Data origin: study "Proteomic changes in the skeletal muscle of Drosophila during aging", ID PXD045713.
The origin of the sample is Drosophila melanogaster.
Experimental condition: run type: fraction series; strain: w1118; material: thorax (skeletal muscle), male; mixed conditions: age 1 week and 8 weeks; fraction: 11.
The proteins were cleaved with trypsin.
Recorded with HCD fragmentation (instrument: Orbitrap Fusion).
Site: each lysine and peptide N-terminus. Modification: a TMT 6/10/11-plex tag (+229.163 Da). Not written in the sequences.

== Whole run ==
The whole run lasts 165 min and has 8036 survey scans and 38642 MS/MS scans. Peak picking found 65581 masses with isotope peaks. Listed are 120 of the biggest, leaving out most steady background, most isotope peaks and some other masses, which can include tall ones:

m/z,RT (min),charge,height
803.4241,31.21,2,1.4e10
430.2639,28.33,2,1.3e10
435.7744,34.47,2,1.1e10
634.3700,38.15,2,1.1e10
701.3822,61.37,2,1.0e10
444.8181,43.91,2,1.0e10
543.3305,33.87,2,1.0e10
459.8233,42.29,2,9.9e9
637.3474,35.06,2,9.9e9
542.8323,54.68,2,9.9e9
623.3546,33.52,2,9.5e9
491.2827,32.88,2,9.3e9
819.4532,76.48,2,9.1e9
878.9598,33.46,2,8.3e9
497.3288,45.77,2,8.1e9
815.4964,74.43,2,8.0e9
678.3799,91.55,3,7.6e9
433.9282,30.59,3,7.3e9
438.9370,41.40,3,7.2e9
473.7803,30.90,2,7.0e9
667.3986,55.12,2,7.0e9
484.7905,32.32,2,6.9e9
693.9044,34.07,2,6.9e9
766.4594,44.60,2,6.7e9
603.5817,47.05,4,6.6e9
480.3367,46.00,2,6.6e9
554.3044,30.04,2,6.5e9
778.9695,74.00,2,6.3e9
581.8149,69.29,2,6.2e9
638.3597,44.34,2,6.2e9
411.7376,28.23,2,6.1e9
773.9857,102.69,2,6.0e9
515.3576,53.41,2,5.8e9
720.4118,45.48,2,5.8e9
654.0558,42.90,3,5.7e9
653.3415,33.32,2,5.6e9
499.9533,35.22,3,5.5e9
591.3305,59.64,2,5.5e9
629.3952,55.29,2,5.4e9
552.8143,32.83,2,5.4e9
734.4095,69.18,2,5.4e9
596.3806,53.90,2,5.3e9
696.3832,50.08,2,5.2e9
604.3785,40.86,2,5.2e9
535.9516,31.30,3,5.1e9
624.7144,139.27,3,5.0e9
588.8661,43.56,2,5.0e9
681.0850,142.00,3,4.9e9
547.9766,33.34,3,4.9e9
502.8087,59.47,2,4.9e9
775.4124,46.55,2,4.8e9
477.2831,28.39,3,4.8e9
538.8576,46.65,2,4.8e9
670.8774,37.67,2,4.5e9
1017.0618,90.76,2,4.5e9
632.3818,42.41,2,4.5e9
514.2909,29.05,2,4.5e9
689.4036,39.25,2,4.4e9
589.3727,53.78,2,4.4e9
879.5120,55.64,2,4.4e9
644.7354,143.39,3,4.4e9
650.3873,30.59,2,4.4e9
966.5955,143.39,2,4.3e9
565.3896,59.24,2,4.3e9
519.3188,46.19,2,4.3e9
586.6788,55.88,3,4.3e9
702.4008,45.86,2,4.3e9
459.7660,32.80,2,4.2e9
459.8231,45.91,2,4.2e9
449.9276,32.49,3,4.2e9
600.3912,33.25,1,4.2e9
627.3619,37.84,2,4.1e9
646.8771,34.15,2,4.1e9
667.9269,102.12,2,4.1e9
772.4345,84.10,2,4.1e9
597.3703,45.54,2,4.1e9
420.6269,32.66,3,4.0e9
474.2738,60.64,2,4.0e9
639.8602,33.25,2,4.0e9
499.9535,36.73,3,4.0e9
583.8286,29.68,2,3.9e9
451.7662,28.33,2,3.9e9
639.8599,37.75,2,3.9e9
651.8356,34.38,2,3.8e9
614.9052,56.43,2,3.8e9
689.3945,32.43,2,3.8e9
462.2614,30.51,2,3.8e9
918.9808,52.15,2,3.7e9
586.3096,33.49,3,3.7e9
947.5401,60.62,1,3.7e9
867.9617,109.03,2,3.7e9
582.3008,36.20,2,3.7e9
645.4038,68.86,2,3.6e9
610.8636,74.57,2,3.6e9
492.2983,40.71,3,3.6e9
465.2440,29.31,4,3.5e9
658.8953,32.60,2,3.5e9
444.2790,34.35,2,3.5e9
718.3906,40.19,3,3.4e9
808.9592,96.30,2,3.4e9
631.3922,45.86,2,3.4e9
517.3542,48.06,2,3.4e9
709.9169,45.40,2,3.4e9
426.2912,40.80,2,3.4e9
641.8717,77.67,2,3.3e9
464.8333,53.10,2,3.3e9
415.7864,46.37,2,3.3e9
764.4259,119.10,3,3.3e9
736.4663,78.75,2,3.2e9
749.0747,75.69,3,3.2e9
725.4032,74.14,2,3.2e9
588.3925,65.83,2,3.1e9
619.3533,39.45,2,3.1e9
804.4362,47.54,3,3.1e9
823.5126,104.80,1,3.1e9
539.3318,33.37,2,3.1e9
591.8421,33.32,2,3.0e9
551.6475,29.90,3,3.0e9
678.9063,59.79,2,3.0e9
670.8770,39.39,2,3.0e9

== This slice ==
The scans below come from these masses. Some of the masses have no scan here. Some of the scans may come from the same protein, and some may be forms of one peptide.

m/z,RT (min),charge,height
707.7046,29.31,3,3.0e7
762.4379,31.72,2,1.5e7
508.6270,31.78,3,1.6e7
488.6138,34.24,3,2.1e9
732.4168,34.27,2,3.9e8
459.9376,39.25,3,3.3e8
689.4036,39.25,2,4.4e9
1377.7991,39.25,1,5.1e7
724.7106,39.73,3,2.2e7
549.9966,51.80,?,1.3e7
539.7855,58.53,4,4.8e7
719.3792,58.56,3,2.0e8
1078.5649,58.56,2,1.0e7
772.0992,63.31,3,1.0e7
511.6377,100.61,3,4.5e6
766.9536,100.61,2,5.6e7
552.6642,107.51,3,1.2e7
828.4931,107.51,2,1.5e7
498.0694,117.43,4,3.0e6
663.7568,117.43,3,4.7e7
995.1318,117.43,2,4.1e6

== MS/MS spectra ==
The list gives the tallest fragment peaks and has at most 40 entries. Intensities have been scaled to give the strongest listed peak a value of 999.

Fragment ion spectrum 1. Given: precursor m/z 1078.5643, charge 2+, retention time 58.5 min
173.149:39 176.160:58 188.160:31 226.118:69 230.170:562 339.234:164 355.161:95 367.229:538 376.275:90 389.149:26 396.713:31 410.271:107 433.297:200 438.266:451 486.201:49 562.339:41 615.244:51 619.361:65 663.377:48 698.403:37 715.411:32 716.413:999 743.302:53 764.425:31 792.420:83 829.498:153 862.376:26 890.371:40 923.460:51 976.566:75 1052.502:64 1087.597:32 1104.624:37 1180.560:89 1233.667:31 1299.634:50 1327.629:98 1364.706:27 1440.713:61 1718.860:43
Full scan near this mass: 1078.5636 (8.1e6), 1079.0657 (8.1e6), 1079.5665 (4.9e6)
Best match: HAPQEMEQFLPGEGK
Reliability: 99%
Protein: Proton-coupled amino acid transporter-like protein pathetic (path, Q9VT04)
Assignments:
226.12: int(PQ)
230.17: whole tag
339.23: a1
355.16: int(PQE)
367.23: b1
376.28: y1
389.15: int(QEM)
410.27: a2
433.30: y2
438.27: b2
486.20: int(PQEM)
562.34: y3
615.24: int(PQEME)
619.36: y4
663.38: b4
698.40: y5-H2O
716.41: y5
743.30: int(PQEMEQ)
764.43: a5
792.42: b5
829.50: y6
923.46: b6
976.57: y7
1052.50: b7
1087.60: y8-NH3
1104.62: y8
1180.56: b8
1233.67: y9
1299.63: a9
1327.63: b9
1364.71: y10
1440.71: b10
1718.86: y13

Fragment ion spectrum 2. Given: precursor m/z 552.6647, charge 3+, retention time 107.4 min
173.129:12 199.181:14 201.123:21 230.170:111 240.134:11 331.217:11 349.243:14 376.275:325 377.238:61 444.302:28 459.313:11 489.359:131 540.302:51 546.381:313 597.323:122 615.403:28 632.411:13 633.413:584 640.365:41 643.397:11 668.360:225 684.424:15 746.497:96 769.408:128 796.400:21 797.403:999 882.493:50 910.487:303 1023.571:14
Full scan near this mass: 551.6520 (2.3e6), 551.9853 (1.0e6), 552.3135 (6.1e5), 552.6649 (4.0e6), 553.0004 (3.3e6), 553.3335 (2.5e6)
Best match: FYGAEIISGLK
Reliability: 99%
Protein: protein kinase C (Pkcdelta, Q9VYN1)
Assignments:
173.13: int(IS-CO)
201.12: int(IS)
230.17: whole tag
349.24: a1
376.28: y1
377.24: b1
489.36: y2
540.30: b2
546.38: y3
597.32: b3
615.40: y4-H2O
633.41: y4
640.37: a4
668.36: b4
746.50: y5
769.41: a5
797.40: b5
882.49: a6
910.49: b6
1023.57: b7

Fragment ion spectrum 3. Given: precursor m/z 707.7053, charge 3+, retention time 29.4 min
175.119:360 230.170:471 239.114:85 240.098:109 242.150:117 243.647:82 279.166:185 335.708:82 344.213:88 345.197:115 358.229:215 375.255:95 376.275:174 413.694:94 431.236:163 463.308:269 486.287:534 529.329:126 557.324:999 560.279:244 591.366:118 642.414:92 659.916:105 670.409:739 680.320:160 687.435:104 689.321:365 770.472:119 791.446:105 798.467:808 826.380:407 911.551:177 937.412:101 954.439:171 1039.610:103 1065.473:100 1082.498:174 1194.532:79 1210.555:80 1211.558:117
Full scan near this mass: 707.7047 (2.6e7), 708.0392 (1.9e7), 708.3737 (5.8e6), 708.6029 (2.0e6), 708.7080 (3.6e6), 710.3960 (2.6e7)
Best match: QQALQLQQQHEEQQR
Reliability: 99%
Protein: protein kinase C (Pkcdelta, Q9VYN1)
Assignments:
175.12: y1
230.17: whole tag
242.15: int(LQ)
358.23: b1
413.69: y6(2+)
431.24: y3
486.29: b2
529.33: a3
557.32: b3
560.28: y4
642.41: a4
670.41: b4
689.32: y5
770.47: a5
798.47: b5
826.38: y6
911.55: b6
937.41: y7-NH3
954.44: y7
1039.61: b7
1065.47: y8-NH3
1082.50: y8
1210.56: y9
1211.56: y9 M+1

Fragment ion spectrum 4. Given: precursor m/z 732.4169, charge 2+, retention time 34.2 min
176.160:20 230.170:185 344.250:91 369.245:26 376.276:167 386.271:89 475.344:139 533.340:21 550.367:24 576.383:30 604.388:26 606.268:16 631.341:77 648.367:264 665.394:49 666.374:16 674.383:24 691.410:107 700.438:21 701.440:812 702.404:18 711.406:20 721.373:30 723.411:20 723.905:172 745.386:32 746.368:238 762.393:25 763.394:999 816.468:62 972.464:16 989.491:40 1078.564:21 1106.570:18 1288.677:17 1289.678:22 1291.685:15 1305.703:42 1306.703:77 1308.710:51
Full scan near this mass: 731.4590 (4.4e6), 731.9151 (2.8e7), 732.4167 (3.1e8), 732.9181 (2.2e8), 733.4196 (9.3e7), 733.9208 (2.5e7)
Best match: RFDDPEVK
Reliability: 99%
Protein: Heat shock 70 kDa protein cognate 5 (Hsc70-5, P29845)
Assignments:
230.17: whole tag
376.28: y1
386.27: b1
475.34: y2
533.34: b2
604.39: y3
631.34: b3-NH3
648.37: b3
701.44: y4
723.41: prec-H2O(2+)
723.91: prec-NH3(2+)
745.39: b4-H2O
746.37: b4-NH3
763.39: b4
816.47: y5
972.46: b6-NH3
989.49: b6
1078.56: y7

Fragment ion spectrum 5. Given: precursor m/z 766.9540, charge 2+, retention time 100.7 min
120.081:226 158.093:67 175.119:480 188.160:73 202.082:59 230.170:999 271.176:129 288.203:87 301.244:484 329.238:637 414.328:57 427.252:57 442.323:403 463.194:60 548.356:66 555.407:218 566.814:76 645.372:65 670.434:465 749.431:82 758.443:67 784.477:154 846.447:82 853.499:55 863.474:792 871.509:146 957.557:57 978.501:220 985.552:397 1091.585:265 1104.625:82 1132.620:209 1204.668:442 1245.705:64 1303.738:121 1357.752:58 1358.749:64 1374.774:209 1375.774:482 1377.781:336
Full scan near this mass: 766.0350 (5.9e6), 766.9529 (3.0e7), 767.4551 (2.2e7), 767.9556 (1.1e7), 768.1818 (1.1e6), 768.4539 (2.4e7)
Best match: VLLDNSNFILR
Reliability: 99%
Protein: Signal recognition particle 14 kDa protein (Srp14-RB, C7LAA2)
Assignments:
120.08: immonium F
158.09: y1-NH3
175.12: y1
202.08: int(NS)
230.17: whole tag
271.18: y2-NH3
288.20: y2
301.24: a1
329.24: b1
414.33: a2
442.32: b2
463.19: int(NSNF)
548.36: y4
555.41: b3
645.37: y5-NH3
670.43: b4
749.43: y6
758.44: prec-NH3(2+)
784.48: b5
846.45: y7-NH3
853.50: b6-H2O
863.47: y7
871.51: b6
957.56: a7
978.50: y8
985.55: b7
1091.59: y9
1104.63: a8
1132.62: b8
1204.67: y10
1245.71: b9

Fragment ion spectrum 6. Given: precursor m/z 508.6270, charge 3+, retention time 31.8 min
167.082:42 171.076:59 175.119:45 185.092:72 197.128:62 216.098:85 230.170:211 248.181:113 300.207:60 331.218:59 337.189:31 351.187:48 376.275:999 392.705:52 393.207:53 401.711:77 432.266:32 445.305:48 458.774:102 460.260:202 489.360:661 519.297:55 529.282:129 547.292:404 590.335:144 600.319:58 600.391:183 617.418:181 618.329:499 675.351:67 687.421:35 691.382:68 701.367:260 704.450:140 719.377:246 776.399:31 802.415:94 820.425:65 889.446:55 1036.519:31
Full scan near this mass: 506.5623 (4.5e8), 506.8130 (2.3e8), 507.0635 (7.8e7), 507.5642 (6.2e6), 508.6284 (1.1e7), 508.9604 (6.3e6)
Best match: TESATTSQIK
Reliability: 99%
Protein: protein kinase C (Pkcdelta, Q9VYN1)
Assignments:
216.10: int(SQ)
230.17: whole tag
331.22: b1
376.28: y1
432.27: a2
460.26: b2
489.36: y2
519.30: a3
529.28: b3-H2O
547.29: b3
590.34: a4
600.32: b4-H2O
600.39: y3-NH3
617.42: y3
618.33: b4
687.42: y4-NH3
691.38: a5
701.37: b5-H2O
704.45: y4
719.38: b5
802.42: b6-H2O
820.43: b6
889.45: b7-H2O

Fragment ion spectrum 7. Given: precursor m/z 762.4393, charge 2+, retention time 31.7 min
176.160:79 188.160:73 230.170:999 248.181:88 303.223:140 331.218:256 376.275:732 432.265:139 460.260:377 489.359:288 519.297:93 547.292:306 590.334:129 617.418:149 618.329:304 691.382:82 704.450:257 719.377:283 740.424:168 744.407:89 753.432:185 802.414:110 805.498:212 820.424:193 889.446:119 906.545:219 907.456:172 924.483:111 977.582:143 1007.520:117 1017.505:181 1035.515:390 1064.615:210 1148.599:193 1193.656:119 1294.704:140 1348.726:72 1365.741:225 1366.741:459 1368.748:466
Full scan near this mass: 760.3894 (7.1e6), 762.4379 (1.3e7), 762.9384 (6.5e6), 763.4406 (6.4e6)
The same neutral mass as scan 6, in a different charge state and at about the same time. Shared peaks include scan 6's b3, b4, b5, b6, y1, y2, y3 and y4.
Best match: TESATTSQIK
Reliability: 99%
Protein: protein kinase C (Pkcdelta, Q9VYN1)
Assignments:
230.17: whole tag
303.22: a1
331.22: b1
376.28: y1
432.27: a2
460.26: b2
489.36: y2
519.30: a3
547.29: b3
590.33: a4
617.42: y3
618.33: b4
691.38: a5
704.45: y4
719.38: b5
753.43: prec-H2O(2+)
802.41: b6-H2O
805.50: y5
820.42: b6
889.45: b7-H2O
906.55: y6
907.46: b7
977.58: y7
1007.52: a8
1017.51: b8-H2O
1035.52: b8
1064.62: y8
1148.60: b9
1193.66: y9

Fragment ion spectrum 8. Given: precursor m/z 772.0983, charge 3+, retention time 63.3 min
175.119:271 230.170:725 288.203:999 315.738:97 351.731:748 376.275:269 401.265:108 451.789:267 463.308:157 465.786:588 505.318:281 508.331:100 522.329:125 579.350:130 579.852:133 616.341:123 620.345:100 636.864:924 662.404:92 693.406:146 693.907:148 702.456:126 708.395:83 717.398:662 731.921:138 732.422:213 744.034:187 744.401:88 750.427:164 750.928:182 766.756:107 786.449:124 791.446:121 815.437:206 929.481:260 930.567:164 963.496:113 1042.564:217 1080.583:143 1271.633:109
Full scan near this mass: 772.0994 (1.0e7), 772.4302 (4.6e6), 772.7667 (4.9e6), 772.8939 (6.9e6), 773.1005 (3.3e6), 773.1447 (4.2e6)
Best match: KDVEINDLNAQVNDLR
Reliability: 99%
Protein: a variant or close relative of Troponin I (wupA, P36188)
Assignments:
175.12: y1
230.17: whole tag
288.20: y2
351.73: b2(2+)
401.27: b3(2+)
465.79: b4(2+)
522.33: b5(2+)
579.35: b6(2+)
579.85: b6(2+) M+1
616.34: y5
636.86: b7(2+)
693.41: b8(2+)
693.91: b8(2+) M+1
702.46: b2
744.40: y6
750.43: b9(2+)
750.93: b9(2+) M+1
815.44: y7
929.48: y8
930.57: b4
1042.56: y9
1271.63: y11

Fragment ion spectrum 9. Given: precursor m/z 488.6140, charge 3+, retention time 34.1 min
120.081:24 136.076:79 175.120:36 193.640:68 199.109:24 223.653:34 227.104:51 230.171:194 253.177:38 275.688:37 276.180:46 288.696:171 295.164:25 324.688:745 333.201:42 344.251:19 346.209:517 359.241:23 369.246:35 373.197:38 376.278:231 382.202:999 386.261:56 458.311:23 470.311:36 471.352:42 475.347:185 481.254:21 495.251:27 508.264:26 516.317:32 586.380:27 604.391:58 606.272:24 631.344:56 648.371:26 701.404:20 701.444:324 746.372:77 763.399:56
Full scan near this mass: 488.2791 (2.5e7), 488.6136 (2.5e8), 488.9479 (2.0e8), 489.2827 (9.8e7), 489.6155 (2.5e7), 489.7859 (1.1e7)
Same neutral mass as scan 4, at another charge and at about the same time. Shared peaks include scan 4's b3, b4, y1, y2, y3 and y4.
Best match: RFDDPEVK
Reliability: 99%
Protein: Heat shock 70 kDa protein cognate 5 (Hsc70-5, P29845)
Assignments:
120.08: immonium F
193.64: b1(2+)
199.11: int(PE-CO)
227.10: int(PE)
230.17: whole tag
324.69: b3(2+)
373.20: b4-H2O(2+)
376.28: y1
382.20: b4(2+)
475.35: y2
495.25: b6(2+)
516.32: b2-NH3
586.38: y3-H2O
604.39: y3
631.34: b3-NH3
648.37: b3
701.44: y4
746.37: b4-NH3
763.40: b4

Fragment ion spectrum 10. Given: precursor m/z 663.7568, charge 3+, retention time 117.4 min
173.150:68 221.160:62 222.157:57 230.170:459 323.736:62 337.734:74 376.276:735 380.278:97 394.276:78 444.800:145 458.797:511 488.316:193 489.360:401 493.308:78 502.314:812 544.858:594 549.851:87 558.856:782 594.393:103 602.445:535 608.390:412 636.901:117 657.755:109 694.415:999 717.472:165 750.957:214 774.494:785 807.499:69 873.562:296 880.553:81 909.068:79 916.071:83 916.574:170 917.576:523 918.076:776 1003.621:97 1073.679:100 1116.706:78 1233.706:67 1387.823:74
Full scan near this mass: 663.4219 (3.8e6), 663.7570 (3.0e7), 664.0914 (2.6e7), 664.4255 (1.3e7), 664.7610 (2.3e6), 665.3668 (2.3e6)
Best match: SKLESLVGDLIK
Reliability: 99%
Protein: Heat shock 70 kDa protein cognate 5 (Hsc70-5, P29845)
Assignments:
230.17: whole tag
337.73: b2(2+)
376.28: y1
394.28: b3(2+)
458.80: b4(2+)
489.36: y2
493.31: b5-H2O(2+)
502.31: b5(2+)
549.85: b6-H2O(2+)
558.86: b6(2+)
602.45: y3
608.39: b7(2+)
636.90: b8(2+)
657.76: prec-H2O(3+)
694.42: b9(2+)
717.47: y4
750.96: b10(2+)
774.49: y5
807.50: b11(2+)
873.56: y6
1003.62: b5
1073.68: y8
1116.71: b6
1387.82: b9

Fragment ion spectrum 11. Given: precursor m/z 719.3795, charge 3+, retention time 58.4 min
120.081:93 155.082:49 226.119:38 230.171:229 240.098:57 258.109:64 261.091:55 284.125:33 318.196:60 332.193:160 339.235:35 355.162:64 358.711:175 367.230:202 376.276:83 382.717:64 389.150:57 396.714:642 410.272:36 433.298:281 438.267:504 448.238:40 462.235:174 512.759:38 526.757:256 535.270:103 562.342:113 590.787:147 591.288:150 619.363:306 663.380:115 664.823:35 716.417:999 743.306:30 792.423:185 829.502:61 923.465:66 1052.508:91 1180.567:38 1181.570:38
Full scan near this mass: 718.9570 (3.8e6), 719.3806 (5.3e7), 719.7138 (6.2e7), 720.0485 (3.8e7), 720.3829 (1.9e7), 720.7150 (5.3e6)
Same neutral mass as scan 1, in a different charge state and at about the same time. The peaks in common include that scan's b7, b8, y1, y2, y3, y4, y5 and y6.
Best match: HAPQEMEQFLPGEGK
Reliability: 99%
Protein: Proton-coupled amino acid transporter-like protein pathetic (path, Q9VT04)
Assignments:
120.08: immonium F
155.08: int(PG)
226.12: int(PQ)
230.17: whole tag
240.10: int(QE-H2O)
258.11: int(QE)
261.09: int(EM)
284.13: int(PGE)
332.19: b4(2+)
339.24: a1
355.16: int(PQE)
358.71: y5(2+)
367.23: b1
376.28: y1
389.15: int(QEM)
396.71: b5(2+)
410.27: a2
433.30: y2
438.27: b2
462.24: b6(2+)
526.76: b7(2+)
562.34: y3
590.79: b8(2+)
591.29: b8(2+) M+1
619.36: y4
663.38: b4
716.42: y5
743.31: int(PQEMEQ)
792.42: b5
829.50: y6
923.47: b6
1052.51: b7
1180.57: b8
1181.57: b8 M+1

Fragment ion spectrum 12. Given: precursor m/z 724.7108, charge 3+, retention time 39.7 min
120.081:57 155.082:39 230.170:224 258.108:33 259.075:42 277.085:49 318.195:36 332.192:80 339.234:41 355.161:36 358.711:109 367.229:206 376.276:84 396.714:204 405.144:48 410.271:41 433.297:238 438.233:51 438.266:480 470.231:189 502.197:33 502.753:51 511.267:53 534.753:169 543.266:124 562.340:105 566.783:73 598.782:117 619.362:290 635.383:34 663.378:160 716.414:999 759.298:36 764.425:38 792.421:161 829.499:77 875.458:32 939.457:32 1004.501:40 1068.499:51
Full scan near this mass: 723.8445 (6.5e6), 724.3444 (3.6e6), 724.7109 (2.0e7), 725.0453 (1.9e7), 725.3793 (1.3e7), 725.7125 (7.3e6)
Against scan 11, the neutral mass is about 15.99 Da heavier. The peaks in common include that scan's b5(2+), y1, y2, y3, y4, y5, y5(2+) and y6. Moved by the same mass, divided by the ion's charge: scan 11's b6 to 939.46, b6(2+) to 470.23, b7 to 1068.50, b7(2+) to 534.75, b8(2+) to 598.78.
Best match: HAPQEM(+15.99)EQFLPGEGK
Reliability: 99%
Protein: Proton-coupled amino acid transporter-like protein pathetic (path, Q9VT04)
Assignments:
120.08: immonium F
155.08: int(PG)
230.17: whole tag
258.11: int(QE)
259.08: int(EM(+15.99)-H2O)
277.09: int(EM(+15.99))
332.19: b4(2+)
339.23: a1
355.16: int(PQE)
358.71: y5(2+)
367.23: b1
376.28: y1
396.71: b5(2+)
405.14: int(QEM(+15.99))
410.27: a2
433.30: y2
438.27: b2
470.23: b6(2+)
502.20: int(PQEM(+15.99))
534.75: b7(2+)
562.34: y3
598.78: b8(2+)
619.36: y4
635.38: a4
663.38: b4
716.41: y5
759.30: int(PQEM(+15.99)EQ)
764.43: a5
792.42: b5
829.50: y6
875.46: b6-CH4SO
939.46: b6
1004.50: b7-CH4SO
1068.50: b7

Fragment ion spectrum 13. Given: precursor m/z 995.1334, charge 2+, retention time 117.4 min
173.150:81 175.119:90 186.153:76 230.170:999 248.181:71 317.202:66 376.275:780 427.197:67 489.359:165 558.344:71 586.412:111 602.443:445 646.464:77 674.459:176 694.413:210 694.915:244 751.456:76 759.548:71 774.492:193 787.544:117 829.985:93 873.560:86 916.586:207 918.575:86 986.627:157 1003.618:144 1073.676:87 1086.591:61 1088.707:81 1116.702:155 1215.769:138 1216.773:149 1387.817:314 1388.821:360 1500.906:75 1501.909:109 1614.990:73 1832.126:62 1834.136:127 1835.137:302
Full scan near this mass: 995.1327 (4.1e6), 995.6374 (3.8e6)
Same neutral mass as scan 10, at another charge and at about the same time. Recurring here: scan 10's b9, b9(2+), y1, y2, y3, y5, y6 and y8.
Best match: SKLESLVGDLIK
Reliability: 99%
Protein: Heat shock 70 kDa protein cognate 5 (Hsc70-5, P29845)
Assignments:
230.17: whole tag
317.20: b1
376.28: y1
489.36: y2
602.44: y3
646.46: a2
674.46: b2
694.41: b9(2+)
694.92: b9(2+) M+1
759.55: a3
774.49: y5
787.54: b3
873.56: y6
916.59: b4
1003.62: b5
1073.68: y8
1088.71: a6
1116.70: b6
1215.77: b7
1216.77: b7 M+1
1387.82: b9
1388.82: b9 M+1
1500.91: b10
1501.91: b10 M+1

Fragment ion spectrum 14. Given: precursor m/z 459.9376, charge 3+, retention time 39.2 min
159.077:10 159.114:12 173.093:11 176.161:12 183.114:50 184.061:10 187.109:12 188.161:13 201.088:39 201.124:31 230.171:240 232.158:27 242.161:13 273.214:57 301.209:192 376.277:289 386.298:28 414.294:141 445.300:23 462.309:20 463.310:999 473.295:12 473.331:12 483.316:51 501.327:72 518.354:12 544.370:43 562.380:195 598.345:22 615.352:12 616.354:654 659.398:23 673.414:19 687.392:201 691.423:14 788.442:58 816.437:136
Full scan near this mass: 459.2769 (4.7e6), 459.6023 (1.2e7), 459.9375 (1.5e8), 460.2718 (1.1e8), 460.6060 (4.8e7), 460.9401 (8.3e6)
Best match: ALSDAEVSK
Reliability: 99%
Protein: Heat shock 70 kDa protein cognate 5 (Hsc70-5, P29845)
Assignments:
159.11: int(VS-CO)
173.09: int(AE-CO)
183.11: int(LS-H2O)
187.11: int(VS)
201.09: int(AE)
201.12: int(LS)
230.17: whole tag
232.16: y2(2+)
273.21: a1
301.21: b1
376.28: y1
386.30: a2
414.29: b2
445.30: y2-H2O
463.31: y2
473.33: a3
483.32: b3-H2O
501.33: b3
544.37: y3-H2O
562.38: y3
598.35: b4-H2O
616.35: b4
659.40: a5
673.41: y4-H2O
687.39: b5
691.42: y4
788.44: a6
816.44: b6

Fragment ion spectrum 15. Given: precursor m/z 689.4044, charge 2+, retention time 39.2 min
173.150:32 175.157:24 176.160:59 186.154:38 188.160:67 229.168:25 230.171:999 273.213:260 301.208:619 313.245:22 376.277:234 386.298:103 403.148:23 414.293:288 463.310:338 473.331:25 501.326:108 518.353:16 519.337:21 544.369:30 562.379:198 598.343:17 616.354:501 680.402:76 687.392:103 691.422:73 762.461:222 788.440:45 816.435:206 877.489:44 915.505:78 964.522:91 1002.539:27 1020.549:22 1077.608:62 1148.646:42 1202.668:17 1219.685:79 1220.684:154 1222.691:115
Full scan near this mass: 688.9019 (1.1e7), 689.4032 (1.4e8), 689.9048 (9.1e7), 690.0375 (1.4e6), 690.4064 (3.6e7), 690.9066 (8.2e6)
The same neutral mass as scan 14, at another charge and at about the same time. Shared peaks include scan 14's b3, b4, b5, b6, y1, y2, y3 and y4.
Best match: ALSDAEVSK
Reliability: 99%
Protein: Heat shock 70 kDa protein cognate 5 (Hsc70-5, P29845)
Assignments:
230.17: whole tag
273.21: a1
301.21: b1
376.28: y1
386.30: a2
403.15: int(SDAE)
414.29: b2
463.31: y2
473.33: a3
501.33: b3
544.37: y3-H2O
562.38: y3
598.34: b4-H2O
616.35: b4
680.40: prec-H2O(2+)
687.39: b5
691.42: y4
762.46: y5
788.44: a6
816.44: b6
877.49: y6
915.51: b7
964.52: y7
1002.54: b8
1077.61: y8

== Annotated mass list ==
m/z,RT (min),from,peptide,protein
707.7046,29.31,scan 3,QQALQLQQQHEEQQR,Pkcdelta
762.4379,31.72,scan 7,TESATTSQIK,Pkcdelta
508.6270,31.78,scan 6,TESATTSQIK,Pkcdelta
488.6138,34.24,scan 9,RFDDPEVK,Hsc70-5
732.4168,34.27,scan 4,RFDDPEVK,Hsc70-5
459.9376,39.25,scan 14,ALSDAEVSK,Hsc70-5
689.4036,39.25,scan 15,ALSDAEVSK,Hsc70-5
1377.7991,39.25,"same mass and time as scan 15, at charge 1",ALSDAEVSK,Hsc70-5
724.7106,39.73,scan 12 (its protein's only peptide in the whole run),HAPQEM(+15.99)EQFLPGEGK,path (rests on one peptide)
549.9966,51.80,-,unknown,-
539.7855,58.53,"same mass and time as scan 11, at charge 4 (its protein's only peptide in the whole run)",HAPQEMEQFLPGEGK,path (rests on one peptide)
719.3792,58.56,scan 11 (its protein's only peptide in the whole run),HAPQEMEQFLPGEGK,path (rests on one peptide)
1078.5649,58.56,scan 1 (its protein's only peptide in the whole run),HAPQEMEQFLPGEGK,path (rests on one peptide)
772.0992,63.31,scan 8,KDVEINDLNAQVNDLR,a variant or close relative of wupA
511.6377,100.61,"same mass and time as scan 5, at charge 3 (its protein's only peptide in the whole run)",VLLDNSNFILR,Srp14-RB (rests on one peptide)
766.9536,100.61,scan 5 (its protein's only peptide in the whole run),VLLDNSNFILR,Srp14-RB (rests on one peptide)
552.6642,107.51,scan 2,FYGAEIISGLK,Pkcdelta
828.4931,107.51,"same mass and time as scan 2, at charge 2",FYGAEIISGLK,Pkcdelta
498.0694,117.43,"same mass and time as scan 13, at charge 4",SKLESLVGDLIK,Hsc70-5
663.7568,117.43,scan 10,SKLESLVGDLIK,Hsc70-5
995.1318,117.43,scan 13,SKLESLVGDLIK,Hsc70-5

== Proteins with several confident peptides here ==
- Scans 2, 3, 6 and 7: 3 peptides of protein kinase C (Pkcdelta, Q9VYN1). These scans cover residues 800-809, 1199-1213 and 1669-1679 of its 1894 residues.
- Scans 4, 9, 10, 13, 14 and 15: 3 peptides of Heat shock 70 kDa protein cognate 5 (Hsc70-5, P29845). These scans cover residues 126-133, 349-360 and 369-377 of its 686 residues.